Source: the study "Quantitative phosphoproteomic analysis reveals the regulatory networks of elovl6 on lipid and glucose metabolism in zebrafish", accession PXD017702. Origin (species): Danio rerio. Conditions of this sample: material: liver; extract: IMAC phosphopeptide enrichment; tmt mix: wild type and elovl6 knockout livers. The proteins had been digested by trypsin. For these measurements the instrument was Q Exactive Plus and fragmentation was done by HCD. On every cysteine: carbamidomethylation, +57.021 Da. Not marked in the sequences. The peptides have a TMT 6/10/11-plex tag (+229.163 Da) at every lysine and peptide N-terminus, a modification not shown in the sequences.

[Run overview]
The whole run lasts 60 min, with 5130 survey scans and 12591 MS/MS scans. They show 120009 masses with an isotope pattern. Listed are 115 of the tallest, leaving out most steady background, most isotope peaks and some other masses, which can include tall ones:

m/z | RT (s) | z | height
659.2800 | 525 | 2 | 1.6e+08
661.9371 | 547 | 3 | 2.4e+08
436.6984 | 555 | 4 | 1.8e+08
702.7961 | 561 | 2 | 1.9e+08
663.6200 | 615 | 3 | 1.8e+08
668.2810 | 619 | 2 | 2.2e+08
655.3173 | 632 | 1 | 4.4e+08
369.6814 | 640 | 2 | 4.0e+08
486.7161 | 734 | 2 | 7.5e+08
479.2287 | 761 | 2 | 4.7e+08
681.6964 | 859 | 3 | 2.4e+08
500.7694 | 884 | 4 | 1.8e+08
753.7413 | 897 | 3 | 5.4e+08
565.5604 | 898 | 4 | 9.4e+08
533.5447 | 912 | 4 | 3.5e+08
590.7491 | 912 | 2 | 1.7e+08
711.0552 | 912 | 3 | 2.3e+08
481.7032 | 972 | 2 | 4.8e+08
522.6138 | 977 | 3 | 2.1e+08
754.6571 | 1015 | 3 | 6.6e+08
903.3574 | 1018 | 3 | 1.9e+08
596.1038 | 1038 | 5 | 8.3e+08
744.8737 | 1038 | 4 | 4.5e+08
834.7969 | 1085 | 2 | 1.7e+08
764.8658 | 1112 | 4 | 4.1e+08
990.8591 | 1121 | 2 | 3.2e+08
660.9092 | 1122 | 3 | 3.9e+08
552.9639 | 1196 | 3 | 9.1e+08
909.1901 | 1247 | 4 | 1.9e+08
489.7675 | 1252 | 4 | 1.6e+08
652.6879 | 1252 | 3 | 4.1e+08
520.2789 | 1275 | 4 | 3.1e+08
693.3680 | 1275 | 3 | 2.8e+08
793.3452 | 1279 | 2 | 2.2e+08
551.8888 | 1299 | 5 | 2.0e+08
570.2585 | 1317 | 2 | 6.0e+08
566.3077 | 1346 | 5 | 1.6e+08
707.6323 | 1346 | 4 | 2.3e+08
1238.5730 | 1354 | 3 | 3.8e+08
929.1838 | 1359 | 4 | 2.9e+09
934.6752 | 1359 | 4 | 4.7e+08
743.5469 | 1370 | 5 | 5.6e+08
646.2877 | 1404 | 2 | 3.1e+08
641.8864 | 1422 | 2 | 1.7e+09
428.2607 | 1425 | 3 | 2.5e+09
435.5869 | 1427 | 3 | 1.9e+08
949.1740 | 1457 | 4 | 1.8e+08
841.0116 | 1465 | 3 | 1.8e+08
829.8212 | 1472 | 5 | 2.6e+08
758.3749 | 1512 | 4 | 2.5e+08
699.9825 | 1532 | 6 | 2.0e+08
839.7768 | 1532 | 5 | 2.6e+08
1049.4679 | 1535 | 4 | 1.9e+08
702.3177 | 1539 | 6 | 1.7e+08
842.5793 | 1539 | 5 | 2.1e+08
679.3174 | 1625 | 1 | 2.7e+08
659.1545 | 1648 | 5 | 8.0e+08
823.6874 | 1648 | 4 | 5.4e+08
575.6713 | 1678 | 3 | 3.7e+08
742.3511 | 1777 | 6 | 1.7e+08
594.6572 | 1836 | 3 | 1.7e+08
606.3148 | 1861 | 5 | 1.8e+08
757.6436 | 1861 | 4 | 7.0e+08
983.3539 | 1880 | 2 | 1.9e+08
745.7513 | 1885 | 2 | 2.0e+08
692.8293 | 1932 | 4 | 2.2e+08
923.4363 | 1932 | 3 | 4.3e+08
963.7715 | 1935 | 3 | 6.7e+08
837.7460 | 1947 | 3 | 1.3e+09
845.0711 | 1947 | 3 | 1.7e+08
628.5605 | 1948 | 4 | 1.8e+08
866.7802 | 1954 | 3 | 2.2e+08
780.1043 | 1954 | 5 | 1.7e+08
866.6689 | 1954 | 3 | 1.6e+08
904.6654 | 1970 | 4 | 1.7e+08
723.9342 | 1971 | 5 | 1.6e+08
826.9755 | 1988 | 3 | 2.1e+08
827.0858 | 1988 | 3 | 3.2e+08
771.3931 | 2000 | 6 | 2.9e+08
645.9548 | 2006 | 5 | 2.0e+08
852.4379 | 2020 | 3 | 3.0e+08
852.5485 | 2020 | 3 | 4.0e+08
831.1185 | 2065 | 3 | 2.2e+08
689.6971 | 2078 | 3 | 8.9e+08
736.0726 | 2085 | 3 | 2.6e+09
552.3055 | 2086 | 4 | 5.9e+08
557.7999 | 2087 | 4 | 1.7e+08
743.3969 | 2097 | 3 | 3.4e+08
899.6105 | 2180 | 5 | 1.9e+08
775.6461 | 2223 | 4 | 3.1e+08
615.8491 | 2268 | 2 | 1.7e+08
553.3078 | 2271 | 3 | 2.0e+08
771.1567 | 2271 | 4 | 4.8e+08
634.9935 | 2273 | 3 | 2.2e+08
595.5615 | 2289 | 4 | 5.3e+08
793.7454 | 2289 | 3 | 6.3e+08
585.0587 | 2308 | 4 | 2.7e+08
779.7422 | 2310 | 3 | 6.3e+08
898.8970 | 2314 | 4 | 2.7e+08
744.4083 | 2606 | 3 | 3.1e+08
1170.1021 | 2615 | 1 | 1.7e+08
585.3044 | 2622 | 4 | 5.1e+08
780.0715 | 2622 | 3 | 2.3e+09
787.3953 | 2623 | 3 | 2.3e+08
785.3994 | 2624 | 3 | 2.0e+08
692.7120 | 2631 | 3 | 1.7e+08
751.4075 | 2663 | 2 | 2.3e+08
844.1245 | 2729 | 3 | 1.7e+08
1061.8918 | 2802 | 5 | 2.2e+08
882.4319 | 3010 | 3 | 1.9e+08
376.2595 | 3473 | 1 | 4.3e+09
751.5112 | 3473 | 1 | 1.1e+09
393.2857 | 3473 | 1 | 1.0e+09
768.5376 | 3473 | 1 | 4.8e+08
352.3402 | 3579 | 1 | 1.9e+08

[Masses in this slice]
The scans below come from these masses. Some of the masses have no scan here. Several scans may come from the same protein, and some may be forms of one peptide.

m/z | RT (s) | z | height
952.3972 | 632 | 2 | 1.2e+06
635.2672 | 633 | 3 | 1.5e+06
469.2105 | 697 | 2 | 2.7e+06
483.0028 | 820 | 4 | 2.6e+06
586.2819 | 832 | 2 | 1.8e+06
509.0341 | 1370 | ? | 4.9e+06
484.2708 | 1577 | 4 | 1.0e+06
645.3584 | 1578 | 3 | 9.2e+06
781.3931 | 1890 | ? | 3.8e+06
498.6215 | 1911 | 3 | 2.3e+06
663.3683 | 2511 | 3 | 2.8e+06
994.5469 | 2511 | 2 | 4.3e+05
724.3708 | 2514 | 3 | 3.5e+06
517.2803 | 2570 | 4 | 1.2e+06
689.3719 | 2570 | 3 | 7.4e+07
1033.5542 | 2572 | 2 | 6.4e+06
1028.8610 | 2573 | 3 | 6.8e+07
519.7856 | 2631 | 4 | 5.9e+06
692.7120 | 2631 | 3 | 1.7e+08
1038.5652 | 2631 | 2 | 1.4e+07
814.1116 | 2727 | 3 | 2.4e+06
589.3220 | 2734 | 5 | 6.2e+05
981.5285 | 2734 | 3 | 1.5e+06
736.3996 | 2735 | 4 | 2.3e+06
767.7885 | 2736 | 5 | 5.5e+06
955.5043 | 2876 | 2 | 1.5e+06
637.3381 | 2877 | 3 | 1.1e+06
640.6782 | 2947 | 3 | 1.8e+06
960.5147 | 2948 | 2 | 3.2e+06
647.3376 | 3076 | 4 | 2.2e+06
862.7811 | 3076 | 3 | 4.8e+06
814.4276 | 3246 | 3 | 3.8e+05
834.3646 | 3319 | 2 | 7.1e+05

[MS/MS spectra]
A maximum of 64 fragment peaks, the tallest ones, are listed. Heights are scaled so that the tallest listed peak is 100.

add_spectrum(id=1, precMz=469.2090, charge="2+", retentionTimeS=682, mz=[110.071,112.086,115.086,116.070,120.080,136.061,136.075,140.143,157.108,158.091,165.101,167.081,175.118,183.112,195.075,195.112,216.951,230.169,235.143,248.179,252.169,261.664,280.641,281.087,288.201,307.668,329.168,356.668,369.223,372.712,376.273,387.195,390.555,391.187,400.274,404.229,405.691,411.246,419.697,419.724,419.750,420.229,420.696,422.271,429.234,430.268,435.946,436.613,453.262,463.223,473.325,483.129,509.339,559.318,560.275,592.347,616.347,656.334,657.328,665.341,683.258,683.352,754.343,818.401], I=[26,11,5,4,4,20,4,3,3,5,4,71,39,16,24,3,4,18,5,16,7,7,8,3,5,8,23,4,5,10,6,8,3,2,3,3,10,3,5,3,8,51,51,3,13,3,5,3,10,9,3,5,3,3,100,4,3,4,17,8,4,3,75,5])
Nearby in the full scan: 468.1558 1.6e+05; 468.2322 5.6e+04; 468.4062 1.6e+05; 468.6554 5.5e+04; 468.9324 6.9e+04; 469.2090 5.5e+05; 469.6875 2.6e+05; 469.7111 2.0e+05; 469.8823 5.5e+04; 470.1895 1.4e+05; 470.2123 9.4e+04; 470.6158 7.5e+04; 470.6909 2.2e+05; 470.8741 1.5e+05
Assigned peaks: none
Potential peptides: unassigned

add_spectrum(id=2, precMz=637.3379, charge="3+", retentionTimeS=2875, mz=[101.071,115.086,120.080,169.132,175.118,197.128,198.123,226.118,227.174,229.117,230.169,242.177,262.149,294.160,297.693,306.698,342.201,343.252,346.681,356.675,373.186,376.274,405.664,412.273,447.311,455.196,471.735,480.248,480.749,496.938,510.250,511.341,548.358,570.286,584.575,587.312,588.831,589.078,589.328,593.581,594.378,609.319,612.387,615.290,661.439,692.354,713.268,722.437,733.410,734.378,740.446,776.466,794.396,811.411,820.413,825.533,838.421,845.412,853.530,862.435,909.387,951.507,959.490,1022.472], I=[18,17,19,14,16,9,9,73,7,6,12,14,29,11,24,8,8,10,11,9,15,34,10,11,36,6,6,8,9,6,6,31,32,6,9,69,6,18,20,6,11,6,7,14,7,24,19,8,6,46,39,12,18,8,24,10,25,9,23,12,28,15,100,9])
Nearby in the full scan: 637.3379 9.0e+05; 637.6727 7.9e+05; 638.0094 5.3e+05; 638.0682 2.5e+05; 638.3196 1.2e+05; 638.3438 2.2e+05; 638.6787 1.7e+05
Assigned peaks:
* 959.490 = y(8)
* 226.118 = PQ internal
* 587.312 = y(5)
* 734.378 = y(6)
* 740.446 = b(5)-H3PO4
* 511.341 = b(3)-H3PO4
* 262.149 = y(2)
* 838.421 = b(5)
* 692.354 = b(4)-H2O
* 820.413 = b(5)-H2O
* 853.530 = b(6)-H3PO4
* 120.080 = F immonium
* 101.071 = Q immonium
* 175.118 = y(1)
* 373.186 = PQF internal
* 951.507 = b(6)
* 169.132 = PV-CO internal
* 230.169 = tag ion
* 862.435 = y(7)
* 294.160 = y(5)²⁺
* 412.273 = b(2)-H3PO4
* 343.252 = b(1)
* 197.128 = PV internal
* 198.123 = PQ-CO internal
* 480.749 = y(8)²⁺+i
* 845.412 = y(7)-NH3
* 480.248 = y(8)²⁺
* 612.387 = b(4)-H3PO4
* 229.117 = VE internal
* 471.735 = y(8)-NH3²⁺
* 570.286 = y(5)-NH3
* 510.250 = b(2)
* 609.319 = b(3)
Potential peptides:
1. IS[Phospho]VTQIPQFPVESR (prob. 99%)

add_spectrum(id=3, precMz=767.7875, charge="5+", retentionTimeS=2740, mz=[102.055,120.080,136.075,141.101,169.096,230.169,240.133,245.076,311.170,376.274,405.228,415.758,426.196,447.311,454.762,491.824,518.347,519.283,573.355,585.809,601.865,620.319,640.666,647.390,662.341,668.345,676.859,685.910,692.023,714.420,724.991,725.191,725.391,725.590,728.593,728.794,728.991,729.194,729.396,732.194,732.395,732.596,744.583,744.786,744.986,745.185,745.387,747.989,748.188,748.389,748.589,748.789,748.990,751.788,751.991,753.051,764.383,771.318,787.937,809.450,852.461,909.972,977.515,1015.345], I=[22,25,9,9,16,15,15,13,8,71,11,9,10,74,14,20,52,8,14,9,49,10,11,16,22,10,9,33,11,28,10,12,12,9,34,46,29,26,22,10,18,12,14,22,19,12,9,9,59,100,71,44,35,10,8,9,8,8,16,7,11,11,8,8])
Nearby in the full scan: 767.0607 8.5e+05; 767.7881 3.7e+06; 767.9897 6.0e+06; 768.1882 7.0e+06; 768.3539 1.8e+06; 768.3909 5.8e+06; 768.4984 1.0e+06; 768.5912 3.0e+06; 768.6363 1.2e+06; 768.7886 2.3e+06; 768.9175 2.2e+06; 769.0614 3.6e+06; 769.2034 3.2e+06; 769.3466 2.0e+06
Assigned peaks:
* 748.389 = precursor-H3PO4⁵⁺+i
* 748.589 = precursor-H3PO4⁵⁺+2i
* 748.188 = precursor-H3PO4⁵⁺
* 748.789 = precursor-H3PO4⁵⁺+3i
* 120.080 = F immonium
* 102.055 = E immonium
* 230.169 = tag ion
* 454.762 = y(7)²⁺
* 405.228 = y(6)²⁺
* 620.319 = b(7)-H3PO4²⁺
* 585.809 = b(6)²⁺
* 415.758 = b(4)-H3PO4²⁺
* 676.859 = b(8)-H3PO4²⁺
* 753.051 = y(17)³⁺
* 519.283 = y(8)²⁺
* 977.515 = y(14)²⁺
* 764.383 = precursor-NH3⁵⁺
* 809.450 = y(6)
Potential peptides:
1. KS[Phospho]SSLES[Phospho]LQTAMEEVSKDEVPFHRPR (prob. 30%)
2. KSSS[Phospho]LES[Phospho]LQTAMEEVSKDEVPFHRPR (prob. 20%)
3. KSS[Phospho]SLES[Phospho]LQTAMEEVSKDEVPFHRPR (prob. 20%)

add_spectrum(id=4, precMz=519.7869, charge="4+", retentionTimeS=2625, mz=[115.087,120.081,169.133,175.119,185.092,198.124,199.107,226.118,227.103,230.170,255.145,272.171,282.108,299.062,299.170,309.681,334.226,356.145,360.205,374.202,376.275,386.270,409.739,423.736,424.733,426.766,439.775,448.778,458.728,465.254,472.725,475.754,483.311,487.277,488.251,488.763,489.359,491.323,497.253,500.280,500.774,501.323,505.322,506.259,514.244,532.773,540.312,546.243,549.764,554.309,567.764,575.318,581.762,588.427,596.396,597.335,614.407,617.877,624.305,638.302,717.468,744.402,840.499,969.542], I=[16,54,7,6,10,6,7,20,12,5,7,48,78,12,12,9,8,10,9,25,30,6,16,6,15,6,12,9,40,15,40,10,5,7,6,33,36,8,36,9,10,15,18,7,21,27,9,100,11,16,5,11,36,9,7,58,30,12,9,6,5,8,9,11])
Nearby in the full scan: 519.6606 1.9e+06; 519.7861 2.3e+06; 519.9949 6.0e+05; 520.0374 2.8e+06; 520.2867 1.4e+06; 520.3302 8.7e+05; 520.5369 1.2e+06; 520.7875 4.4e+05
Assigned peaks:
* 597.335 = y(5)
* 120.081 = F immonium
* 272.171 = y(2)
* 488.763 = b(6)-H2O²⁺
* 505.322 = b(7)-H3PO4²⁺
* 554.309 = b(7)²⁺
* 424.733 = b(5)-H2O²⁺
* 299.170 = y(5)²⁺
* 617.877 = b(9)-H3PO4²⁺
* 448.778 = b(6)-H3PO4²⁺
* 500.280 = y(4)
* 744.402 = y(6)
* 334.226 = b(4)-H3PO4²⁺
* 255.145 = y(2)-NH3
* 386.270 = b(1)
* 175.119 = y(1)
* 230.170 = tag ion
Potential peptides:
1. RIS[Phospho]VTQIPQFPVEPR (prob. 90%)
2. RISVT[Phospho]QIPQFPVEPR (prob. 5%)
Apparently also in the isolation window: AISLPEEVIK, 3+, precursor 519.66. Ions: y(1) 376.275, y(2) 489.359, b(3) 501.323, y(3) 588.427, b(4) 614.407, y(4) 717.468, b(6) 840.499, b(7) 969.542

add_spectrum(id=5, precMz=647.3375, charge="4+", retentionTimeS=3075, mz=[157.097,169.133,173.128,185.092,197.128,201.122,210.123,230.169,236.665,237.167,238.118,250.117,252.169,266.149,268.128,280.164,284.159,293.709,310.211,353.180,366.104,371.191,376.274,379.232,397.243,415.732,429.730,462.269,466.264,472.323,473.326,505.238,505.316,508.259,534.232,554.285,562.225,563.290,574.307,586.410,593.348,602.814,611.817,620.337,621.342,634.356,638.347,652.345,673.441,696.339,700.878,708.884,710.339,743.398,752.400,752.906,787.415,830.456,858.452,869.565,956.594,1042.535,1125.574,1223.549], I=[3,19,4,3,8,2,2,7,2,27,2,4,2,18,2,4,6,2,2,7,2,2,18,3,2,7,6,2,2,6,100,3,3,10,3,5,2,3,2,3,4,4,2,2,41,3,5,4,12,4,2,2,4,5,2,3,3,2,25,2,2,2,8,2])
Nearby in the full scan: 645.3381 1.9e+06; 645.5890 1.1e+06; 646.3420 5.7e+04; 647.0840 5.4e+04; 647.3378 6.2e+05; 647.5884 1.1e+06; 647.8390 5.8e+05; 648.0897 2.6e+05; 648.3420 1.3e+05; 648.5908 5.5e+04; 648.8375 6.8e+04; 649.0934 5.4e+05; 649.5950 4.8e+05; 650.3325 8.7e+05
Assigned peaks:
* 473.326 = y(2)
* 621.342 = b(3)
* 237.167 = y(2)²⁺
* 858.452 = b(6)-H3PO4
* 169.133 = PV-CO internal
* 376.274 = y(1)
* 266.149 = SPV-H2O internal
* 673.441 = y(4)
* 508.259 = b(2)
* 197.128 = PV internal
* 230.169 = tag ion
* 284.159 = SPV internal
* 173.128 = IS-CO internal
* 593.348 = a(3)
* 586.410 = y(3)
* 185.092 = PS internal
* 787.415 = b(5)-H3PO4
* 157.097 = PS-CO internal
* 869.565 = y(6)
* 366.104 = PST[Phospho] internal
* 397.243 = PVIS internal
* 562.225 = PST[Phospho]PV internal
* 201.122 = IS internal
* 371.191 = SPVS internal
* 1223.549 = b(9)-H3PO4
* 956.594 = y(7)
* 293.709 = y(3)²⁺
* 310.211 = PVI internal
* 1042.535 = b(8)-H3PO4
Potential peptides:
1. DYIPS[Phospho]APST[Phospho]PVISPVSLPK (prob. 90%)
2. DYIPS[Phospho]APS[Phospho]TPVISPVSLPK (prob. 5%)

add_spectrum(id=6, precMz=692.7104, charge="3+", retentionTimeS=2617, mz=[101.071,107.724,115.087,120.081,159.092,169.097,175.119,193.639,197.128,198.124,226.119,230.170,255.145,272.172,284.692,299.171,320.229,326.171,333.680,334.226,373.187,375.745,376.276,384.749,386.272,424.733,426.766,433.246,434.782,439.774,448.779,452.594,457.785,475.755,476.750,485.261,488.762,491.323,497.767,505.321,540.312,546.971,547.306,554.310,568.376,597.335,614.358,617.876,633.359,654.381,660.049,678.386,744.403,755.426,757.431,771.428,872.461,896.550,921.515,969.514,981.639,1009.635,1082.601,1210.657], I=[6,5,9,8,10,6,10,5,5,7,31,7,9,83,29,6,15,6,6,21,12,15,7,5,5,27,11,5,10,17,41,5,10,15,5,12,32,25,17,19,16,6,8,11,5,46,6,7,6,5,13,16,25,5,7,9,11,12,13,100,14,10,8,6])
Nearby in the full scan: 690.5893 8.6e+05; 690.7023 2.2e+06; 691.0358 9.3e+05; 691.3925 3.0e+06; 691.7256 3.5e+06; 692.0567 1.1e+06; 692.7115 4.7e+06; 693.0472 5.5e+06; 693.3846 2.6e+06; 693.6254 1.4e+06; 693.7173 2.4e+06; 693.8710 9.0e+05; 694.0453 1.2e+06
The same neutral mass as scan 4, at another charge and at about the same time. Shared peaks include that scan's b(1), b(7)²⁺, y(1), y(2), y(5), y(5)²⁺ and y(6).
Assigned peaks:
* 969.514 = y(8)
* 272.172 = y(2)
* 597.335 = y(5)
* 448.779 = b(6)-H3PO4²⁺
* 488.762 = b(6)-H2O²⁺
* 226.119 = PQ internal
* 284.692 = b(3)-H3PO4²⁺
* 424.733 = b(5)-H2O²⁺
* 744.403 = y(6)
* 334.226 = b(4)-H3PO4²⁺
* 505.321 = b(7)-H3PO4²⁺
* 497.767 = b(6)²⁺
* 660.049 = precursor-H3PO4³⁺
* 485.261 = y(8)²⁺
* 896.550 = b(6)-H3PO4
* 373.187 = PQF internal
* 554.310 = b(7)²⁺
* 872.461 = y(7)
* 175.119 = y(1)
* 1009.635 = b(7)-H3PO4
* 255.145 = y(2)-NH3
* 1082.601 = y(9)
* 120.081 = F immonium
* 617.876 = b(9)-H3PO4²⁺
* 230.170 = tag ion
* 198.124 = PQ-CO internal
* 299.171 = y(5)²⁺
* 101.071 = Q immonium
* 333.680 = b(3)²⁺
* 326.171 = PVE internal
* 1210.657 = y(10)
* 384.749 = b(5)-H3PO4²⁺
* 193.639 = b(1)²⁺
* 568.376 = b(3)-H3PO4
* 197.128 = PV internal
* 386.272 = b(1)
* 476.750 = y(8)-NH3²⁺
Potential peptides:
1. RIS[Phospho]VTQIPQFPVEPR (prob. 99%)

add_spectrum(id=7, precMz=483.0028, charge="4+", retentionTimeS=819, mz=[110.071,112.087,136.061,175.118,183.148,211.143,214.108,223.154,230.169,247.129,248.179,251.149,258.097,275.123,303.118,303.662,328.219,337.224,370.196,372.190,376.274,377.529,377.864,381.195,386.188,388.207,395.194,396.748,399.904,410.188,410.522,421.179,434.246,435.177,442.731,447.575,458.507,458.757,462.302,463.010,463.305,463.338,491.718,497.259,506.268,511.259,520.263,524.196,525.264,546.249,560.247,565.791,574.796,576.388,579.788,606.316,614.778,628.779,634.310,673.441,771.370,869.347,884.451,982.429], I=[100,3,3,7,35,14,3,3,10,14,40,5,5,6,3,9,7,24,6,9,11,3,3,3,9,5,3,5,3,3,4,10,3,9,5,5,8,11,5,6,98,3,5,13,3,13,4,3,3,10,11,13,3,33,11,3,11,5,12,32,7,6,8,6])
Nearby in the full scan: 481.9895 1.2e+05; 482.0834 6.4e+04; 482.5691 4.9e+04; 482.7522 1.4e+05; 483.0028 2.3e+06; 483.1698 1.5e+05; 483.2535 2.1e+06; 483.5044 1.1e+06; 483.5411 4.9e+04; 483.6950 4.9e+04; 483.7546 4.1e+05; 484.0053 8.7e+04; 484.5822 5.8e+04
Assigned peaks:
* 463.305 = y(2)
* 576.388 = y(3)
* 458.757 = precursor-H3PO4⁴⁺+i
* 376.274 = y(1)
* 230.169 = tag ion
* 458.507 = precursor-H3PO4⁴⁺
* 869.347 = b(6)
Potential peptides:
1. SS[Phospho]DGNVLEELISK (prob. 20%)
2. S[Phospho]SDGNVLEELISK (prob. 15%)

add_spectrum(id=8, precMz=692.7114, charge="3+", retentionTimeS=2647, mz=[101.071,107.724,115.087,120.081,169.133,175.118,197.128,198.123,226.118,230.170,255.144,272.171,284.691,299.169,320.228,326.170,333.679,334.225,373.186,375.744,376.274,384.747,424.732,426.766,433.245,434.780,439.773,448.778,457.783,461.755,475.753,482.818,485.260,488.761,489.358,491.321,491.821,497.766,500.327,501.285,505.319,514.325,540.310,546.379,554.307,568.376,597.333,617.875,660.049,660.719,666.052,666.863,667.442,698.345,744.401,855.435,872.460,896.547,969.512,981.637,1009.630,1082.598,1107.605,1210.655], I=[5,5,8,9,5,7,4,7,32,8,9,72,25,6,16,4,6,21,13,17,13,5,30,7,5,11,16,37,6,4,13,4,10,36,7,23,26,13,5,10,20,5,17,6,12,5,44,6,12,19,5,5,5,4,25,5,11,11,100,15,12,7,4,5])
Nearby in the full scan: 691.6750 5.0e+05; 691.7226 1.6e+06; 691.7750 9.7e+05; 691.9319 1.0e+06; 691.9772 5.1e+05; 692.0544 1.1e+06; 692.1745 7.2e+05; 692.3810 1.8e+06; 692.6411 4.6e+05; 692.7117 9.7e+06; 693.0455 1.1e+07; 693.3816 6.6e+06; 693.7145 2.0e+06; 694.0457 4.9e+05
The same precursor as scan 6. Shared peaks include that scan's y(5), y(5)²⁺, y(6), y(7), y(8), y(8)²⁺, y(9) and y(10).
Assigned peaks:
* 969.512 = y(8)
* 272.171 = y(2)
* 597.333 = y(5)
* 448.778 = b(6)-H3PO4²⁺
* 488.761 = b(6)-H2O²⁺
* 226.118 = PQ internal
* 424.732 = b(5)-H2O²⁺
* 744.401 = y(6)
* 284.691 = b(3)-H3PO4²⁺
* 334.225 = b(4)-H3PO4²⁺
* 505.319 = b(7)-H3PO4²⁺
* 497.766 = b(6)²⁺
* 373.186 = PQF internal
* 660.049 = precursor-H3PO4³⁺
* 1009.630 = b(7)-H3PO4
* 554.307 = b(7)²⁺
* 896.547 = b(6)-H3PO4
* 872.460 = y(7)
* 485.260 = y(8)²⁺
* 255.144 = y(2)-NH3
* 120.081 = F immonium
* 230.170 = tag ion
* 175.118 = y(1)
* 1082.598 = y(9)
* 198.123 = PQ-CO internal
* 617.875 = b(9)-H3PO4²⁺
* 333.679 = b(3)²⁺
* 299.169 = y(5)²⁺
* 667.442 = b(4)-H3PO4
* 384.747 = b(5)-H3PO4²⁺
* 855.435 = y(7)-NH3
* 169.133 = PV-CO internal
* 568.376 = b(3)-H3PO4
* 1210.655 = y(10)
* 101.071 = Q immonium
* 666.863 = b(9)²⁺
* 326.170 = PVE internal
* 1107.605 = b(7)
* 698.345 = PQFPVE internal
* 197.128 = PV internal
Potential peptides:
1. RIS[Phospho]VTQIPQFPVEPR (prob. 99%)

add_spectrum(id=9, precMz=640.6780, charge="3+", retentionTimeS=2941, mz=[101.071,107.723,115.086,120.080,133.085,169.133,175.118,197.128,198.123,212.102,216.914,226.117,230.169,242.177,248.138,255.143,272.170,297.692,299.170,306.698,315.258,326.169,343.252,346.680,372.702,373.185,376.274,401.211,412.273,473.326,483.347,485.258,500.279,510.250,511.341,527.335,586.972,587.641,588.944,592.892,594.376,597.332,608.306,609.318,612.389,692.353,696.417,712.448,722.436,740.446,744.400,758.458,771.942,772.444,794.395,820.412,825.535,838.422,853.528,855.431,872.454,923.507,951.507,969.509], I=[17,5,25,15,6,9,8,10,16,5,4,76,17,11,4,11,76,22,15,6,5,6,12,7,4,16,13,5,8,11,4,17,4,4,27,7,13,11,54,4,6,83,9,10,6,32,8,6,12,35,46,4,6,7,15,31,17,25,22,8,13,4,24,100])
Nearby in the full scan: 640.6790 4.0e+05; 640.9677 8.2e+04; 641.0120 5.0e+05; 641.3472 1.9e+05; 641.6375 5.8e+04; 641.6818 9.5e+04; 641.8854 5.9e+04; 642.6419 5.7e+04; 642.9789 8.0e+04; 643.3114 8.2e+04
Against scan 6, the neutral mass is about 156.10 Da lighter. Shared peaks include scan 6's y(1), y(2), y(5), y(5)²⁺, y(6), y(7), y(8) and y(8)²⁺.
Assigned peaks:
* 969.509 = y(8)
* 597.332 = y(5)
* 226.117 = PQ internal
* 272.170 = y(2)
* 744.400 = y(6)
* 740.446 = b(5)-H3PO4
* 692.353 = b(4)-H2O
* 820.412 = b(5)-H2O
* 511.341 = b(3)-H3PO4
* 838.422 = b(5)
* 951.507 = b(6)
* 853.528 = b(6)-H3PO4
* 101.071 = Q immonium
* 230.169 = tag ion
* 485.258 = y(8)²⁺
* 198.123 = PQ-CO internal
* 373.185 = PQF internal
* 120.080 = F immonium
* 299.170 = y(5)²⁺
* 872.454 = y(7)
* 343.252 = b(1)
* 255.143 = y(2)-NH3
* 609.318 = b(3)
* 197.128 = PV internal
* 169.133 = PV-CO internal
* 855.431 = y(7)-NH3
* 175.118 = y(1)
* 412.273 = b(2)-H3PO4
* 612.389 = b(4)-H3PO4
* 326.169 = PVE internal
* 401.211 = y(3)
* 315.258 = a(1)
* 510.250 = b(2)
* 923.507 = a(6)
* 500.279 = y(4)
* 372.702 = y(6)²⁺
Potential peptides:
1. IS[Phospho]VTQIPQFPVEPR (prob. 99%)

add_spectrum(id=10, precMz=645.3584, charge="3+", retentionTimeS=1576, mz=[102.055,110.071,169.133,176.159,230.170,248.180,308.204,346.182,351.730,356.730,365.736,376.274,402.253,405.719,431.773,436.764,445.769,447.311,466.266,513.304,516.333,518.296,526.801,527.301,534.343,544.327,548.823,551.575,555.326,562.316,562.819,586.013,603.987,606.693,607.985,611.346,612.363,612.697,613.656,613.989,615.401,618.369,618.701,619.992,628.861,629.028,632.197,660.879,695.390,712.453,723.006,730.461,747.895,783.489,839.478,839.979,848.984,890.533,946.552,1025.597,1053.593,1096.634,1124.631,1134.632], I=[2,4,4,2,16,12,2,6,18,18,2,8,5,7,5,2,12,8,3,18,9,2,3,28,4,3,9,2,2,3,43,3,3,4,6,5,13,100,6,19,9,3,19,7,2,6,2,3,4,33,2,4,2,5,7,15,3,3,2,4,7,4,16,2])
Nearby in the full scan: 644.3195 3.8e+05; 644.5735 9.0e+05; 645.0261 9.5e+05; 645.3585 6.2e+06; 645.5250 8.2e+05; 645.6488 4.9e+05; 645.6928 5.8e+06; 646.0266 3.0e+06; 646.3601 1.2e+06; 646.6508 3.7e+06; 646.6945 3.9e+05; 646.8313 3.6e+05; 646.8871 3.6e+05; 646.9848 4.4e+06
Assigned peaks:
* 612.697 = precursor-H3PO4³⁺
* 562.819 = b(6)²⁺
* 712.453 = y(5)-H3PO4
* 527.301 = b(5)²⁺
* 356.730 = y(5)-H3PO4²⁺
* 351.730 = b(2)²⁺
* 1124.631 = b(6)
* 230.170 = tag ion
* 445.769 = b(4)²⁺
* 615.401 = y(4)-H3PO4
* 516.333 = y(3)-H3PO4
* 447.311 = y(2)
* 376.274 = y(1)
* 405.719 = y(5)²⁺
* 1053.593 = b(5)
* 783.489 = y(6)-H3PO4
* 611.346 = b(7)²⁺
* 402.253 = b(3)²⁺
* 695.390 = b(9)-H3PO4²⁺
* 1025.597 = a(5)
* 1096.634 = a(6)
* 890.533 = b(4)
* 660.879 = b(8)²⁺
* 308.204 = y(4)-H3PO4²⁺
* 518.296 = b(5)-H2O²⁺
* 1134.632 = y(9)-H3PO4
* 946.552 = y(7)-H3PO4
* 436.764 = b(4)-H2O²⁺
Potential peptides:
1. KDTSYAPVS[Phospho]AK (prob. 99%)

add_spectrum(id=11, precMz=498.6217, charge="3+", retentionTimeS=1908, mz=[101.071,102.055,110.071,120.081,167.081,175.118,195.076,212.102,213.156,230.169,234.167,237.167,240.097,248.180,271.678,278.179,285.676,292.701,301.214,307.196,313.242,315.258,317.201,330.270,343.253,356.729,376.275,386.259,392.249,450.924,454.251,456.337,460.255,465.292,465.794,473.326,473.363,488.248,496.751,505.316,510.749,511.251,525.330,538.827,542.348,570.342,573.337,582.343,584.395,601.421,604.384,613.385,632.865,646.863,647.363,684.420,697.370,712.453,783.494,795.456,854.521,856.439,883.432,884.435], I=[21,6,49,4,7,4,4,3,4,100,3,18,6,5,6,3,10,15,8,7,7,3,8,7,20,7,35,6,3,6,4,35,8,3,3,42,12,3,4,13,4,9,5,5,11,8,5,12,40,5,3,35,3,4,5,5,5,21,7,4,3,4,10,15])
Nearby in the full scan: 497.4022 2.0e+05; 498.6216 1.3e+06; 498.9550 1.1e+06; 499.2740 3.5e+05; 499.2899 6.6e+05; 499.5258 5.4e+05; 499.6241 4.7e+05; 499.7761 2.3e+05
Assigned peaks:
* 230.169 = tag ion
* 473.326 = y(2)
* 584.395 = b(3)
* 456.337 = b(2)
* 376.275 = y(1)
* 613.385 = y(4)-H3PO4
* 712.453 = b(4)
* 101.071 = Q immonium
* 343.253 = b(1)
* 237.167 = y(2)²⁺
* 542.348 = y(3)-H3PO4
* 511.251 = y(7)-NH3²⁺
* 307.196 = y(4)-H3PO4²⁺
* 783.494 = b(5)
* 271.678 = y(3)-H3PO4²⁺
* 684.420 = y(5)-H3PO4
* 315.258 = a(1)
* 854.521 = b(6)
Potential peptides:
1. ILQQAAS[Phospho]PK (prob. 99%)

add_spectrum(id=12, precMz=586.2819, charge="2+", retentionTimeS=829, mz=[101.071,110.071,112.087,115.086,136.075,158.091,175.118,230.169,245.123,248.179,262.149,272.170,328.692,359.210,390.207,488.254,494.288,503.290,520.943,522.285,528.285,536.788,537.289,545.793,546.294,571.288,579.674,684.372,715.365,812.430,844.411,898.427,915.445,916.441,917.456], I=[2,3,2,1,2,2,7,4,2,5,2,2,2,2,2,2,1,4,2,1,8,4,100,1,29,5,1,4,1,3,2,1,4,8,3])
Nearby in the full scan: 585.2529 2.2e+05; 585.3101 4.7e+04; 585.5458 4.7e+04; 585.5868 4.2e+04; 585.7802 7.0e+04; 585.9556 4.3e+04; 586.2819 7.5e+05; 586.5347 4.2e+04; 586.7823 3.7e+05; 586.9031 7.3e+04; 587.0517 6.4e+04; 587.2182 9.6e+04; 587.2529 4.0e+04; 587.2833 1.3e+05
Assigned peaks:
* 537.289 = precursor-H3PO4²⁺
* 175.118 = y(1)
* 571.288 = b(3)-H3PO4
* 684.372 = b(4)-H3PO4
* 230.169 = tag ion
* 503.290 = y(4)
* 812.430 = b(5)-H3PO4
* 262.149 = y(2)
* 245.123 = y(2)-NH3
* 359.210 = b(1)
* 112.087 = R-NH3 immonium
* 101.071 = Q immonium
* 488.254 = b(2)
* 158.091 = y(1)-NH3
* 390.207 = y(3)
* 715.365 = y(6)-H3PO4
Potential peptides:
1. EET[Phospho]IQSR (prob. 90%)
2. EET[Phospho]LQSR (prob. 5%)

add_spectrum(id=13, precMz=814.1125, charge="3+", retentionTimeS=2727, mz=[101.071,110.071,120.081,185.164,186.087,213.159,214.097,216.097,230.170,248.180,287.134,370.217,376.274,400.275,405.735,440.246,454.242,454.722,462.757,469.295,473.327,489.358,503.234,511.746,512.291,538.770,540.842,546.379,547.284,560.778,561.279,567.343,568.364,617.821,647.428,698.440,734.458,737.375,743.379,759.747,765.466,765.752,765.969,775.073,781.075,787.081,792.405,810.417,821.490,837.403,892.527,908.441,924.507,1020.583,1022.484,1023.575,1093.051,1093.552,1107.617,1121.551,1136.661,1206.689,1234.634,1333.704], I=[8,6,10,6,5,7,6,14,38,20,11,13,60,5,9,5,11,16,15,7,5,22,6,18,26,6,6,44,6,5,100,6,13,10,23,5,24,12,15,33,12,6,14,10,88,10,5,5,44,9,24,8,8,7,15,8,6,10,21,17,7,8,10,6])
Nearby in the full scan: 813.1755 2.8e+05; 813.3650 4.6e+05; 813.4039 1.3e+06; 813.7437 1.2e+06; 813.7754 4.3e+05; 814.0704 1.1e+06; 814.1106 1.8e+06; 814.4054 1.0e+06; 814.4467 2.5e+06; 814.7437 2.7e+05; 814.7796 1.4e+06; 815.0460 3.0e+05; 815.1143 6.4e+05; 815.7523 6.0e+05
Assigned peaks:
* 376.274 = y(1)
* 546.379 = y(3)
* 821.490 = y(6)
* 230.170 = tag ion
* 892.527 = y(7)
* 734.458 = y(5)
* 647.428 = y(4)
* 489.358 = y(2)
* 1107.617 = y(9)
* 1121.551 = b(9)
* 1022.484 = b(8)
* 568.364 = b(4)-H3PO4
* 287.134 = SQA internal
* 1234.634 = b(10)
* 1093.552 = a(9)
* 837.403 = b(6)
* 101.071 = Q immonium
* 924.507 = b(8)-H3PO4
* 1206.689 = y(10)
* 1023.575 = b(9)-H3PO4
* 908.441 = b(7)
* 1136.661 = b(10)-H3PO4
* 1020.583 = y(8)
* 469.295 = b(3)-H3PO4
* 1333.704 = b(11)
* 400.275 = b(2)
Potential peptides:
1. VAS[Phospho]VGNANVLVSQASSTGLK (prob. 99%)

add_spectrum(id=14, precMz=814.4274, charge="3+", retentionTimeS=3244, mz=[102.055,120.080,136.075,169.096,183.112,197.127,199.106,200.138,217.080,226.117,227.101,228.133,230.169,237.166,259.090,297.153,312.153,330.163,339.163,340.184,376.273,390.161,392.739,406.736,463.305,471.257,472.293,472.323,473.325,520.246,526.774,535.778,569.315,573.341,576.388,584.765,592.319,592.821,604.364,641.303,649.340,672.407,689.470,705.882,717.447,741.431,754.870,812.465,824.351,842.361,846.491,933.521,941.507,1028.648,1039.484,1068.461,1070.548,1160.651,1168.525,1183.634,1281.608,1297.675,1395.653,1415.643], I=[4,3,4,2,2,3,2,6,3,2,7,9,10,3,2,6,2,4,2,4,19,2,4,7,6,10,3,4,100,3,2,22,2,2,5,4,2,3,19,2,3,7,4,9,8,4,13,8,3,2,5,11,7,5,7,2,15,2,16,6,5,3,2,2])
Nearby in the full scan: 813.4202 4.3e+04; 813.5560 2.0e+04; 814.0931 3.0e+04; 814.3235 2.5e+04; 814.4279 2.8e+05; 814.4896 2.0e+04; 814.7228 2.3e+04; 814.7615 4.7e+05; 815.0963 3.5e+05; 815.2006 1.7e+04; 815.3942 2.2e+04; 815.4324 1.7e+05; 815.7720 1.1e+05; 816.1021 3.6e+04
Assigned peaks:
* 473.325 = y(2)
* 376.273 = y(1)
* 604.364 = y(3)
* 1168.525 = b(8)
* 1070.548 = b(8)-H3PO4
* 933.521 = y(6)
* 230.169 = tag ion
* 228.133 = IN internal
* 717.447 = y(4)
* 812.465 = b(6)-H3PO4
* 941.507 = b(7)-H3PO4
* 672.407 = b(4)
* 1039.484 = b(7)
* 1183.634 = b(9)-H3PO4
* 200.138 = IN-CO internal
* 1281.608 = b(9)
* 846.491 = y(5)
* 741.431 = b(5)-H3PO4
* 102.055 = E immonium
* 330.163 = ETV internal
* 1297.675 = b(10)-H3PO4
* 217.080 = SE internal
* 237.166 = y(2)²⁺
* 472.293 = b(2)
* 573.341 = b(3)
* 259.090 = EE internal
* 312.153 = ETV-H2O internal
* 1395.653 = b(10)
* 1160.651 = y(8)
Potential peptides:
1. LETVS[Phospho]AEEINLSELMPK (prob. 99%)

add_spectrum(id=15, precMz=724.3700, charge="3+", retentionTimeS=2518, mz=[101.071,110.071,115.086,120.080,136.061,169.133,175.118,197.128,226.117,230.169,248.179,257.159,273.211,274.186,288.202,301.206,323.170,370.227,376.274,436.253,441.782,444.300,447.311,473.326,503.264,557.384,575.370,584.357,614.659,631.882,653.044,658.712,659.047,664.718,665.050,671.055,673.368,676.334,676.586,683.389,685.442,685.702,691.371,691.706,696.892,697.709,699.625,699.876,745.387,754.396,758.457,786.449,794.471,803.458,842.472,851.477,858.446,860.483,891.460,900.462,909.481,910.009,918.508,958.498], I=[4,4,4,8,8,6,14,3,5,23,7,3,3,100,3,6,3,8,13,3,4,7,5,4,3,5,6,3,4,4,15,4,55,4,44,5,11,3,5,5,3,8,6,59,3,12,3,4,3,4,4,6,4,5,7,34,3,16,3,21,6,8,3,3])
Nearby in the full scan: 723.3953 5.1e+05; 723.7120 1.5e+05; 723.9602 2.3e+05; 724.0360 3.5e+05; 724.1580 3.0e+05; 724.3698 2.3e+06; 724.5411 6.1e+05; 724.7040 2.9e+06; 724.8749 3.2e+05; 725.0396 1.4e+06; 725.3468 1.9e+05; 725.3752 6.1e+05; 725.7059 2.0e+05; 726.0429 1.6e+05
Assigned peaks:
* 274.186 = y(2)
* 691.706 = precursor-H3PO4³⁺
* 230.169 = tag ion
* 900.462 = b(12)-H3PO4²⁺
* 175.118 = y(1)
* 370.227 = b(2)-H3PO4
* 120.080 = F immonium
* 301.206 = b(1)
* 803.458 = y(12)-H3PO4²⁺
* 101.071 = Q immonium
* 745.387 = y(10)²⁺
* 257.159 = y(2)-NH3
* 273.211 = a(1)
* 584.357 = b(4)-H3PO4
Potential peptides:
1. AS[Phospho]TIFLSKS[Phospho]QTDVR (prob. 35%)
2. AS[Phospho]TIFLS[Phospho]KSQTDVR (prob. 35%)
3. AS[Phospho]TIFLSKSQT[Phospho]DVR (prob. 15%)

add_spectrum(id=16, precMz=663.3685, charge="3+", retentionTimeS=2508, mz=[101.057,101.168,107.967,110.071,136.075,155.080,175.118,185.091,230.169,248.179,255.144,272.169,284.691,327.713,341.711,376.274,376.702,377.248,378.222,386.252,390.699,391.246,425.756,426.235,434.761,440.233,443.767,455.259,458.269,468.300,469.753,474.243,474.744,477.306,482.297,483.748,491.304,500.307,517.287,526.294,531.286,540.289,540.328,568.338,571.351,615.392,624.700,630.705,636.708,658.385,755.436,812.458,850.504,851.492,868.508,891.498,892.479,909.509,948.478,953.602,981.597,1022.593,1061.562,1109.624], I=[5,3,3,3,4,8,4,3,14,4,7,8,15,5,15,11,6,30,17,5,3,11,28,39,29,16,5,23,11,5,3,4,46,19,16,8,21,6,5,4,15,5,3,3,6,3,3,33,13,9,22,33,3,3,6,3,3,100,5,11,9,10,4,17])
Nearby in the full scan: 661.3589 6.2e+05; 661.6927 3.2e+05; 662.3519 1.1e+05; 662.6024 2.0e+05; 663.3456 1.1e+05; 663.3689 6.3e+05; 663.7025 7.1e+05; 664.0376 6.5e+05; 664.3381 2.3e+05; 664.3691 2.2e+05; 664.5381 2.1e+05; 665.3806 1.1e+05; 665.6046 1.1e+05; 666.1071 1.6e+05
Assigned peaks:
* 909.509 = y(9)
* 474.744 = b(6)-H2O²⁺
* 630.705 = precursor-H3PO4³⁺
* 812.458 = y(8)
* 434.761 = b(6)-H3PO4²⁺
* 455.259 = y(9)²⁺
* 755.436 = y(7)
* 491.304 = b(7)-H3PO4²⁺
* 1109.624 = y(11)
* 378.222 = y(7)²⁺
* 440.233 = b(5)²⁺
* 341.711 = b(4)-H3PO4²⁺
* 284.691 = b(3)-H3PO4²⁺
* 531.286 = b(7)-H2O²⁺
* 230.169 = tag ion
* 458.269 = y(4)
* 391.246 = b(5)-H3PO4²⁺
* 1022.593 = y(10)
* 981.597 = b(7)-H3PO4
* 658.385 = y(6)
* 483.748 = b(6)²⁺
* 155.080 = PG internal
* 272.169 = y(2)
* 255.144 = y(2)-NH3
* 571.351 = y(5)
* 868.508 = b(6)-H3PO4
* 540.289 = b(7)²⁺
* 948.478 = b(6)-H2O
* 175.118 = y(1)
* 1061.562 = b(7)-H2O
* 892.479 = y(9)-NH3
* 185.091 = PS internal
* 891.498 = y(9)-H2O
* 390.699 = b(4)²⁺
* 568.338 = b(9)-H3PO4²⁺
Potential peptides:
1. RLS[Phospho]NVSLPGPSLSVPR (prob. 99%)

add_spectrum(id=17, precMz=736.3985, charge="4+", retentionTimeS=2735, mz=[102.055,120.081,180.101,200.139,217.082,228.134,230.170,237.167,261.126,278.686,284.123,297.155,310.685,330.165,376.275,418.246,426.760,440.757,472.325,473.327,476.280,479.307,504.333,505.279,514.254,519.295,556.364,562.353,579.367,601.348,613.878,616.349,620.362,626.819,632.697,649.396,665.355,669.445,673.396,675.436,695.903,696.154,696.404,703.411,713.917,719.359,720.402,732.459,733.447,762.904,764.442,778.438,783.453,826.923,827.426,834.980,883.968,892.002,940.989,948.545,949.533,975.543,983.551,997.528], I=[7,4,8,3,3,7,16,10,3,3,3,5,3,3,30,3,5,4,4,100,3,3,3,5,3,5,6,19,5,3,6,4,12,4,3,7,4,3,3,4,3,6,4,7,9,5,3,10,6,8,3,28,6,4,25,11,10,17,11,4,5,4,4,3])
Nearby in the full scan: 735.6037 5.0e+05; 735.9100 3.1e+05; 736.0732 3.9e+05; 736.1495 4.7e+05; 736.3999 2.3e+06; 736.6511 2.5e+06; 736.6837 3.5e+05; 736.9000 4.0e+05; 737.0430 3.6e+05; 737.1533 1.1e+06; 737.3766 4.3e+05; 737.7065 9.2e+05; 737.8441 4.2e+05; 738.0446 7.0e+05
Against scan 14, the neutral mass is about 501.30 Da heavier. Shared peaks include that scan's y(1), y(2) and y(2)²⁺.
Assigned peaks:
* 473.327 = y(2)
* 376.275 = y(1)
* 778.438 = b(10)-H3PO4²⁺
* 827.426 = b(10)²⁺
* 892.002 = b(12)-H3PO4²⁺
* 230.170 = tag ion
* 620.362 = y(3)
* 940.989 = b(12)²⁺
* 834.980 = b(11)-H3PO4²⁺
* 237.167 = y(2)²⁺
* 883.968 = b(11)²⁺
* 713.917 = b(9)-H3PO4²⁺
* 762.904 = b(9)²⁺
* 102.055 = E immonium
* 649.396 = b(8)-H3PO4²⁺
* 228.134 = IN internal
* 556.364 = y(3)-CH4SO
* 613.878 = b(7)-H3PO4²⁺
* 733.447 = y(4)
* 579.367 = b(6)²⁺
* 948.545 = b(13)-H3PO4²⁺
* 310.685 = y(3)²⁺
* 261.126 = LM[Oxidation] internal
* 330.165 = ETV internal
* 217.082 = SE internal
* 720.402 = precursor-CH4SO⁴⁺
* 200.139 = IN-CO internal
* 278.686 = y(3)-CH4SO²⁺
* 997.528 = b(13)²⁺
* 479.307 = b(4)²⁺
* 669.445 = y(4)-CH4SO
Potential peptides:
1. QKLETVS[Phospho]AEEINLSELM[Oxidation]PK (prob. 95%)
2. QKLET[Phospho]VSAEEINLSELM[Oxidation]PK (prob. 5%)

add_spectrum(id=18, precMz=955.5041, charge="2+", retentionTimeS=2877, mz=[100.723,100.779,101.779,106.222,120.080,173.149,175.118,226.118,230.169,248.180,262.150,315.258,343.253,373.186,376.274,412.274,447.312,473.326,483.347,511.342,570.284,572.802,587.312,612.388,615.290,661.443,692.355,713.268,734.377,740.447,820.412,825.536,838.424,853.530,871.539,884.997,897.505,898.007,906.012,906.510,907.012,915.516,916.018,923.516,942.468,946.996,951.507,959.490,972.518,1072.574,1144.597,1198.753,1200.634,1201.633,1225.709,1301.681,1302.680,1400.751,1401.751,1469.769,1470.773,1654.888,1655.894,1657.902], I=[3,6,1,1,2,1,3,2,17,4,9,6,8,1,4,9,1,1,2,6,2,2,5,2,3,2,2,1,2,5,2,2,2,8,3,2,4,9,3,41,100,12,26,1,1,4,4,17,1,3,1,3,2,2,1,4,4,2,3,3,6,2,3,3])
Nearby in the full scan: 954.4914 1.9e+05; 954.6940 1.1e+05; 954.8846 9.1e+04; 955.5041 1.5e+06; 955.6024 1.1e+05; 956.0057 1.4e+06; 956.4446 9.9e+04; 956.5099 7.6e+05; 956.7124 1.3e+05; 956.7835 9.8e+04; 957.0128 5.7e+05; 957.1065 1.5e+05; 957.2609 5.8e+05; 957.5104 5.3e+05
The same neutral mass as scan 2, in a different charge state and at about the same time. Recurring here: scan 2's b(1), b(5), b(6), y(1), y(2), y(5), y(6) and y(8).
Assigned peaks:
* 906.510 = precursor-H3PO4²⁺
* 959.490 = y(8)
* 230.169 = tag ion
* 262.150 = y(2)
* 412.274 = b(2)-H3PO4
* 343.253 = b(1)
* 853.530 = b(6)-H3PO4
* 1470.773 = y(13)-H3PO4+i
* 511.342 = b(3)-H3PO4
* 315.258 = a(1)
* 587.312 = y(5)
* 740.447 = b(5)-H3PO4
* 1302.680 = y(11)+i
* 1301.681 = y(11)
* 951.507 = b(6)
* 175.118 = y(1)
* 1469.769 = y(13)-H3PO4
* 1401.751 = y(12)+i
* 1072.574 = y(9)
* 734.377 = y(6)
* 1400.751 = y(12)
* 120.080 = F immonium
* 1201.633 = y(10)+i
* 570.284 = y(5)-NH3
* 612.388 = b(4)-H3PO4
* 820.412 = b(5)-H2O
* 692.355 = b(4)-H2O
* 838.424 = b(5)
* 1200.634 = y(10)
* 923.516 = a(6)
* 942.468 = y(8)-NH3
* 1225.709 = b(9)-H3PO4
* 373.186 = y(3)-H2O
Potential peptides:
1. IS[Phospho]VTQIPQFPVESR (prob. 99%)

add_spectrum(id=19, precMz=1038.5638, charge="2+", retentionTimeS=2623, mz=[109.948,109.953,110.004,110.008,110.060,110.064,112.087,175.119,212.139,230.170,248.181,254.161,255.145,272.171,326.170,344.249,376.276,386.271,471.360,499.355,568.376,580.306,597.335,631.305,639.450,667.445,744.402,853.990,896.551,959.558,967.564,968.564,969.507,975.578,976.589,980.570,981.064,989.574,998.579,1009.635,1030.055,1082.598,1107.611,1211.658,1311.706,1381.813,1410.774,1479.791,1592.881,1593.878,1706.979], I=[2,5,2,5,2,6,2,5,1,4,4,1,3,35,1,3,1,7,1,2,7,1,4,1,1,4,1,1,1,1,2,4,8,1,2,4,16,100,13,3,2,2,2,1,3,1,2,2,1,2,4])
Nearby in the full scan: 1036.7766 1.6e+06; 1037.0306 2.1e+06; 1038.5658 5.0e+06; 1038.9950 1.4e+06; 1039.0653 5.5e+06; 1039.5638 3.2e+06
Same neutral mass as scan 8, in a different charge state and at about the same time. The peaks in common include that scan's b(7), y(1), y(2), y(5), y(6), y(8) and y(9).
Assigned peaks:
* 989.574 = precursor-H3PO4²⁺
* 272.171 = y(2)
* 969.507 = y(8)
* 386.271 = b(1)
* 568.376 = b(3)-H3PO4
* 175.119 = y(1)
* 1706.979 = b(13)-H3PO4
* 597.335 = y(5)
* 230.170 = tag ion
* 667.445 = b(4)-H3PO4
* 255.145 = y(2)-NH3
* 1009.635 = b(7)-H3PO4
* 1311.706 = y(11)
* 1082.598 = y(9)
* 1107.611 = b(7)
* 499.355 = b(2)
* 1479.791 = b(10)
* 1410.774 = y(12)
* 112.087 = R-NH3 immonium
* 1593.878 = y(14)-H3PO4+i
* 1030.055 = precursor-NH3²⁺
* 896.551 = b(6)-H3PO4
* 254.161 = y(2)-H2O
* 471.360 = a(2)
* 1592.881 = y(14)-H3PO4
* 1381.813 = b(10)-H3PO4
* 744.402 = y(6)
* 853.990 = b(13)-H3PO4²⁺
* 326.170 = PVE internal
* 580.306 = y(5)-NH3
Potential peptides:
1. RIS[Phospho]VTQIPQFPVEPR (prob. 99%)

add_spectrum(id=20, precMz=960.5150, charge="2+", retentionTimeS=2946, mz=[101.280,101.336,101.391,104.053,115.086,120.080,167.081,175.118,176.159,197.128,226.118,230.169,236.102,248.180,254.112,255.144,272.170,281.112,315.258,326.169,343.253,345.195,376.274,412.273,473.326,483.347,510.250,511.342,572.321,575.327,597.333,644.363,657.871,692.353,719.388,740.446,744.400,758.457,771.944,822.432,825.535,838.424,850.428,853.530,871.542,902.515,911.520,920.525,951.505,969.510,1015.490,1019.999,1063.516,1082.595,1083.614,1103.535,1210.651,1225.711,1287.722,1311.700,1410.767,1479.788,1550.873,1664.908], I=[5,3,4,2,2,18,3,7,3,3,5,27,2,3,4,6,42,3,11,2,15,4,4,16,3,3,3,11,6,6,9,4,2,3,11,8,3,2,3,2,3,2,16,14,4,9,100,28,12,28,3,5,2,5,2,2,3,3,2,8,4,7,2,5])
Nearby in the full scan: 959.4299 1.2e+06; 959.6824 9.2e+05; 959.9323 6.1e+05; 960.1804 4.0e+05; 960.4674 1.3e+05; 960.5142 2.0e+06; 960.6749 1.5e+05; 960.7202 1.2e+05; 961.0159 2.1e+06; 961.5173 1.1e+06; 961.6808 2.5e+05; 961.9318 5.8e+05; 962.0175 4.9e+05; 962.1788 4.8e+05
The same neutral mass as scan 9, in a different charge state and at about the same time. Shared peaks include scan 9's b(2), b(5), b(6), y(1), y(2), y(5), y(6) and y(8).
Assigned peaks:
* 911.520 = precursor-H3PO4²⁺
* 272.170 = y(2)
* 969.510 = y(8)
* 230.169 = tag ion
* 120.080 = F immonium
* 412.273 = b(2)-H3PO4
* 343.253 = b(1)
* 853.530 = b(6)-H3PO4
* 951.505 = b(6)
* 511.342 = b(3)-H3PO4
* 315.258 = a(1)
* 597.333 = y(5)
* 1311.700 = y(11)
* 740.446 = b(5)-H3PO4
* 175.118 = y(1)
* 1479.788 = y(13)-H3PO4
* 255.144 = y(2)-NH3
* 1082.595 = y(9)
* 226.118 = PQ internal
* 1410.767 = y(12)
* 1225.711 = b(9)-H3PO4
* 1210.651 = y(10)
* 744.400 = y(6)
* 197.128 = PV internal
* 510.250 = b(2)
* 692.353 = b(4)-H2O
* 1550.873 = b(12)-H3PO4
* 326.169 = PVE internal
* 838.424 = b(5)
Potential peptides:
1. IS[Phospho]VTQIPQFPVEPR (prob. 99%)

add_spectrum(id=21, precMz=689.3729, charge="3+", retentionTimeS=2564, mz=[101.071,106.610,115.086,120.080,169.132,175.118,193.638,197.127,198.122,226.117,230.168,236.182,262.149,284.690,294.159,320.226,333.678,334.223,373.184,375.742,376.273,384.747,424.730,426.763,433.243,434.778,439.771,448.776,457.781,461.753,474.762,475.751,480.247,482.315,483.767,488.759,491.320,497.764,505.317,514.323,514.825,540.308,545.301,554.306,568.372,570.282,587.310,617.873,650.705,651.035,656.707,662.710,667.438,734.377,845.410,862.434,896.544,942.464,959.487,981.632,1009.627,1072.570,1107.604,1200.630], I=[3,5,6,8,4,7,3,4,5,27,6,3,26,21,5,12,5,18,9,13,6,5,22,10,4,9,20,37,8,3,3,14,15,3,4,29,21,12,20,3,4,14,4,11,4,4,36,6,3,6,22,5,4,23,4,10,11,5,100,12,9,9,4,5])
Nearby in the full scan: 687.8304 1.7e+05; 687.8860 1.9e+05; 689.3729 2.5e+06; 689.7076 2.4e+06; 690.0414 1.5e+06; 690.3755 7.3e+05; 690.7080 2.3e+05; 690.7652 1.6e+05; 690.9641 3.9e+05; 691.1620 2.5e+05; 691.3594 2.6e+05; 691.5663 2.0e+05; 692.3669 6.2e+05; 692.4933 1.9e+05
Relative to scan 18, the neutral mass is about 156.10 Da heavier. The peaks in common include scan 18's y(1), y(2), y(5), y(6), y(8), y(9) and y(10). Shifted by that mass: scan 18's b(6) to 1107.604 (b(7) here).
Assigned peaks:
* 959.487 = y(8)
* 448.776 = b(6)-H3PO4²⁺
* 587.310 = y(5)
* 488.759 = b(6)-H2O²⁺
* 226.117 = PQ internal
* 262.149 = y(2)
* 734.377 = y(6)
* 424.730 = b(5)-H2O²⁺
* 656.707 = precursor-H3PO4³⁺
* 284.690 = b(3)-H3PO4²⁺
* 505.317 = b(7)-H3PO4²⁺
* 334.223 = b(4)-H3PO4²⁺
* 480.247 = y(8)²⁺
* 497.764 = b(6)²⁺
* 896.544 = b(6)-H3PO4
* 554.306 = b(7)²⁺
* 862.434 = y(7)
* 1072.570 = y(9)
* 373.184 = y(3)-H2O
* 1009.627 = b(7)-H3PO4
* 120.080 = F immonium
* 175.118 = y(1)
* 617.873 = b(9)-H3PO4²⁺
* 230.168 = tag ion
* 294.159 = y(5)²⁺
* 1200.630 = y(10)
* 942.464 = y(8)-NH3
* 198.122 = PQ-CO internal
* 384.747 = b(5)-H3PO4²⁺
* 333.678 = b(3)²⁺
* 845.410 = y(7)-NH3
* 568.372 = b(3)-H3PO4
* 1107.604 = b(7)
* 667.438 = b(4)-H3PO4
* 545.301 = b(7)-H2O²⁺
* 169.132 = PV-CO internal
* 570.282 = y(5)-NH3
* 197.127 = PV internal
* 101.071 = Q immonium
* 193.638 = b(1)²⁺
Potential peptides:
1. RIS[Phospho]VTQIPQFPVESR (prob. 99%)

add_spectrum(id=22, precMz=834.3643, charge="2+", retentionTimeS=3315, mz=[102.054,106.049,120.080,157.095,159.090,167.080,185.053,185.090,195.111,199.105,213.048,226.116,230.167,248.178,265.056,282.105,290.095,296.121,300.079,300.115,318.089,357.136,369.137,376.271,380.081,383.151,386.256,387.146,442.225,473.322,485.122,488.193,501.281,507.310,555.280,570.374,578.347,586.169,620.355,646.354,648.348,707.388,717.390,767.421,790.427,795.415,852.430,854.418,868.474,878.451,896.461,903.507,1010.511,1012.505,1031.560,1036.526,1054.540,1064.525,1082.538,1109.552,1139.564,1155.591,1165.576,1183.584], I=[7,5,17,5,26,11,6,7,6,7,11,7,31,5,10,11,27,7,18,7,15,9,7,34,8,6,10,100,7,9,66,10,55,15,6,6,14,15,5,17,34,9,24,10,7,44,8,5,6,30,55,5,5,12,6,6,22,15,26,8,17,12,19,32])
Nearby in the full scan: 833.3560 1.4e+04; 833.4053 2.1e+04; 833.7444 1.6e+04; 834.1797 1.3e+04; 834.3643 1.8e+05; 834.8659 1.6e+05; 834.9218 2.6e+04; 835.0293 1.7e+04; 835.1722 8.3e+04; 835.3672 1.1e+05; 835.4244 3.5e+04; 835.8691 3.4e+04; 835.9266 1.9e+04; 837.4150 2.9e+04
Assigned peaks:
* 387.146 = y(4)-H3PO4
* 485.122 = y(4)
* 501.281 = b(3)
* 896.461 = b(6)
* 795.415 = b(5)
* 648.348 = b(4)
* 1183.584 = b(8)
* 230.167 = tag ion
* 878.451 = b(6)-H2O
* 290.095 = y(3)-H3PO4
* 1082.538 = b(7)
* 159.090 = W immonium
* 1054.540 = a(7)
* 1165.576 = b(8)-H2O
* 120.080 = F immonium
* 586.169 = y(5)
* 1064.525 = b(7)-H2O
* 1155.591 = a(8)
* 386.256 = b(2)
* 488.193 = y(5)-H3PO4
* 265.056 = PS[Phospho] internal
* 767.421 = a(5)
* 380.081 = PS[Phospho]D internal
* 199.105 = TP internal
* 106.049 = y(1)
* 620.355 = a(4)
Potential peptides:
1. GVDFFTWTPS[Phospho]DS (prob. 85%)
2. GVDFFTWTPSDS[Phospho] (prob. 10%)

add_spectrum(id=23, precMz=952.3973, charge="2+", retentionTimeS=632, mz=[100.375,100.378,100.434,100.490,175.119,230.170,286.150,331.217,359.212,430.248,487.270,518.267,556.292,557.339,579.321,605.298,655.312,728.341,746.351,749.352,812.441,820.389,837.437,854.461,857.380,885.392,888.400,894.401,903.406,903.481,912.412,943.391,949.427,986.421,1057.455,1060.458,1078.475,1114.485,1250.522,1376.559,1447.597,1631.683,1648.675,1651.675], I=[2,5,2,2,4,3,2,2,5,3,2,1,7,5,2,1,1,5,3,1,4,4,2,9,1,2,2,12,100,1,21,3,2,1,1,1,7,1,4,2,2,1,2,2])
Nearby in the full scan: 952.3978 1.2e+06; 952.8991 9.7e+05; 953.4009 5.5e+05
Assigned peaks:
* 903.406 = precursor-H3PO4²⁺
* 1078.475 = y(10)
* 556.292 = b(4)-H3PO4
* 359.212 = b(1)
* 728.341 = b(6)-H3PO4
* 175.119 = y(1)
* 820.389 = y(8)
* 1250.522 = y(12)
* 430.248 = b(2)
* 943.391 = precursor-H2O²⁺
* 230.170 = tag ion
* 949.427 = y(9)
* 487.270 = b(3)
* 1376.559 = y(14)-H3PO4
* 331.217 = a(1)
* 1447.597 = y(15)-H3PO4
* 286.150 = y(2)-NH3
* 1060.458 = y(10)-H2O
* 986.421 = b(8)-H3PO4
* 1114.485 = b(10)-H3PO4
* 1057.455 = b(9)-H3PO4
* 605.298 = y(5)
* 857.380 = b(7)-H3PO4
* 749.352 = y(7)
* 1631.683 = b(15)-H3PO4
* 518.267 = y(4)
Potential peptides:
1. EAGS[Phospho]GDEEAGSSSQQR (prob. 99%)

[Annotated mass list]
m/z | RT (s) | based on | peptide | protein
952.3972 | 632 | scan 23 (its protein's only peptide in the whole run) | EAGS[Phospho]GDEEAGSSSQQR | cactin (rests on one peptide)
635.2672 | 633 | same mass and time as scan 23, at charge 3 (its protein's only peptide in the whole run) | EAGS[Phospho]GDEEAGSSSQQR | cactin (rests on one peptide)
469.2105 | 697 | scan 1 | unassigned | -
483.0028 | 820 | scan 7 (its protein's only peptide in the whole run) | SS[Phospho]DGNVLEELISK (only a guess) | znf318, if the peptide is right (rests on one peptide)
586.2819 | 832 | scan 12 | EET[Phospho]IQSR | epb41b
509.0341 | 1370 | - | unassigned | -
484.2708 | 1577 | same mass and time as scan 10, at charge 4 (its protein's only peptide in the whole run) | KDTSYAPVS[Phospho]AK | scarb2b (rests on one peptide)
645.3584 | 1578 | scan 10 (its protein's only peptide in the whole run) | KDTSYAPVS[Phospho]AK | scarb2b (rests on one peptide)
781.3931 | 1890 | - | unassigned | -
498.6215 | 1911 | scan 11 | ILQQAAS[Phospho]PK | gatad2ab
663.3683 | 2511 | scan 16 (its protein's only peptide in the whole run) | RLS[Phospho]NVSLPGPSLSVPR | prkd3 (rests on one peptide)
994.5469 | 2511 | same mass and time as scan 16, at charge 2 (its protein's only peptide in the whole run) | RLS[Phospho]NVSLPGPSLSVPR | prkd3 (rests on one peptide)
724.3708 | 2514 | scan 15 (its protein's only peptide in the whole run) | AS[Phospho]TIFLSKS[Phospho]QTDVR (site uncertain) | ccnyl1 (rests on one peptide)
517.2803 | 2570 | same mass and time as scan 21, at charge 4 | RIS[Phospho]VTQIPQFPVESR | epb41b
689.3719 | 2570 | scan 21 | RIS[Phospho]VTQIPQFPVESR | epb41b
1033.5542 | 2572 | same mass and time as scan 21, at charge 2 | RIS[Phospho]VTQIPQFPVESR | epb41b
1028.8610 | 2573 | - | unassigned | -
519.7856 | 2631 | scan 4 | RIS[Phospho]VTQIPQFPVEPR (site uncertain) | epb41b
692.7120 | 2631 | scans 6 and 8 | RIS[Phospho]VTQIPQFPVEPR | epb41b
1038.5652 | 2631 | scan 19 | RIS[Phospho]VTQIPQFPVEPR | epb41b
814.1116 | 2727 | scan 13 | VAS[Phospho]VGNANVLVSQASSTGLK | gatad2ab
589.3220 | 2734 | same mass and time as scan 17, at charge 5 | QKLETVS[Phospho]AEEINLSELM[Oxidation]PK (site uncertain) | mtrex
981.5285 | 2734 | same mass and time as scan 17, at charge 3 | QKLETVS[Phospho]AEEINLSELM[Oxidation]PK (site uncertain) | mtrex
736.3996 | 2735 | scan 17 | QKLETVS[Phospho]AEEINLSELM[Oxidation]PK (site uncertain) | mtrex
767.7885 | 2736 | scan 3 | KS[Phospho]SSLES[Phospho]LQTAMEEVSKDEVPFHRPR (only a guess) | pard3ba, if the peptide is right
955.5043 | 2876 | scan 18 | IS[Phospho]VTQIPQFPVESR | epb41b
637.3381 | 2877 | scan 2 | IS[Phospho]VTQIPQFPVESR | epb41b
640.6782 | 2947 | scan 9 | IS[Phospho]VTQIPQFPVEPR | epb41b
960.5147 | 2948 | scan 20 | IS[Phospho]VTQIPQFPVEPR | epb41b
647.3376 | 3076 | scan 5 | DYIPS[Phospho]APST[Phospho]PVISPVSLPK (site uncertain) | epb41b
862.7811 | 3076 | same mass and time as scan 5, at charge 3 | DYIPS[Phospho]APST[Phospho]PVISPVSLPK (site uncertain) | epb41b
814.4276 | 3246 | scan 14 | LETVS[Phospho]AEEINLSELMPK | mtrex
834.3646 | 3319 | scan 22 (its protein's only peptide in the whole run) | GVDFFTWTPS[Phospho]DS (site uncertain) | wrnip1 (rests on one peptide)

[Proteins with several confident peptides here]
- Scans 2, 4, 5, 6, 8, 9, 12, 18, 19, 20 and 21: 6 peptides of Protein 4.1b isoform X1 (epb41b, A0AC58HFH4). These scans cover residues 658-664, 828-842, 910-924 and 1363-1381 of its 1534 residues.
- Scans 11 and 13: 2 peptides of GATA zinc finger domain containing 2Ab isoform X1 (gatad2ab, A0A0R4IN87). These scans cover residues 404-423 and 582-590 of its 755 residues.
- Scans 14 and 17: 2 peptides of Exosome RNA helicase MTR4 (mtrex, Q6P7X6). These scans cover residues 68-86 of its 1034 residues.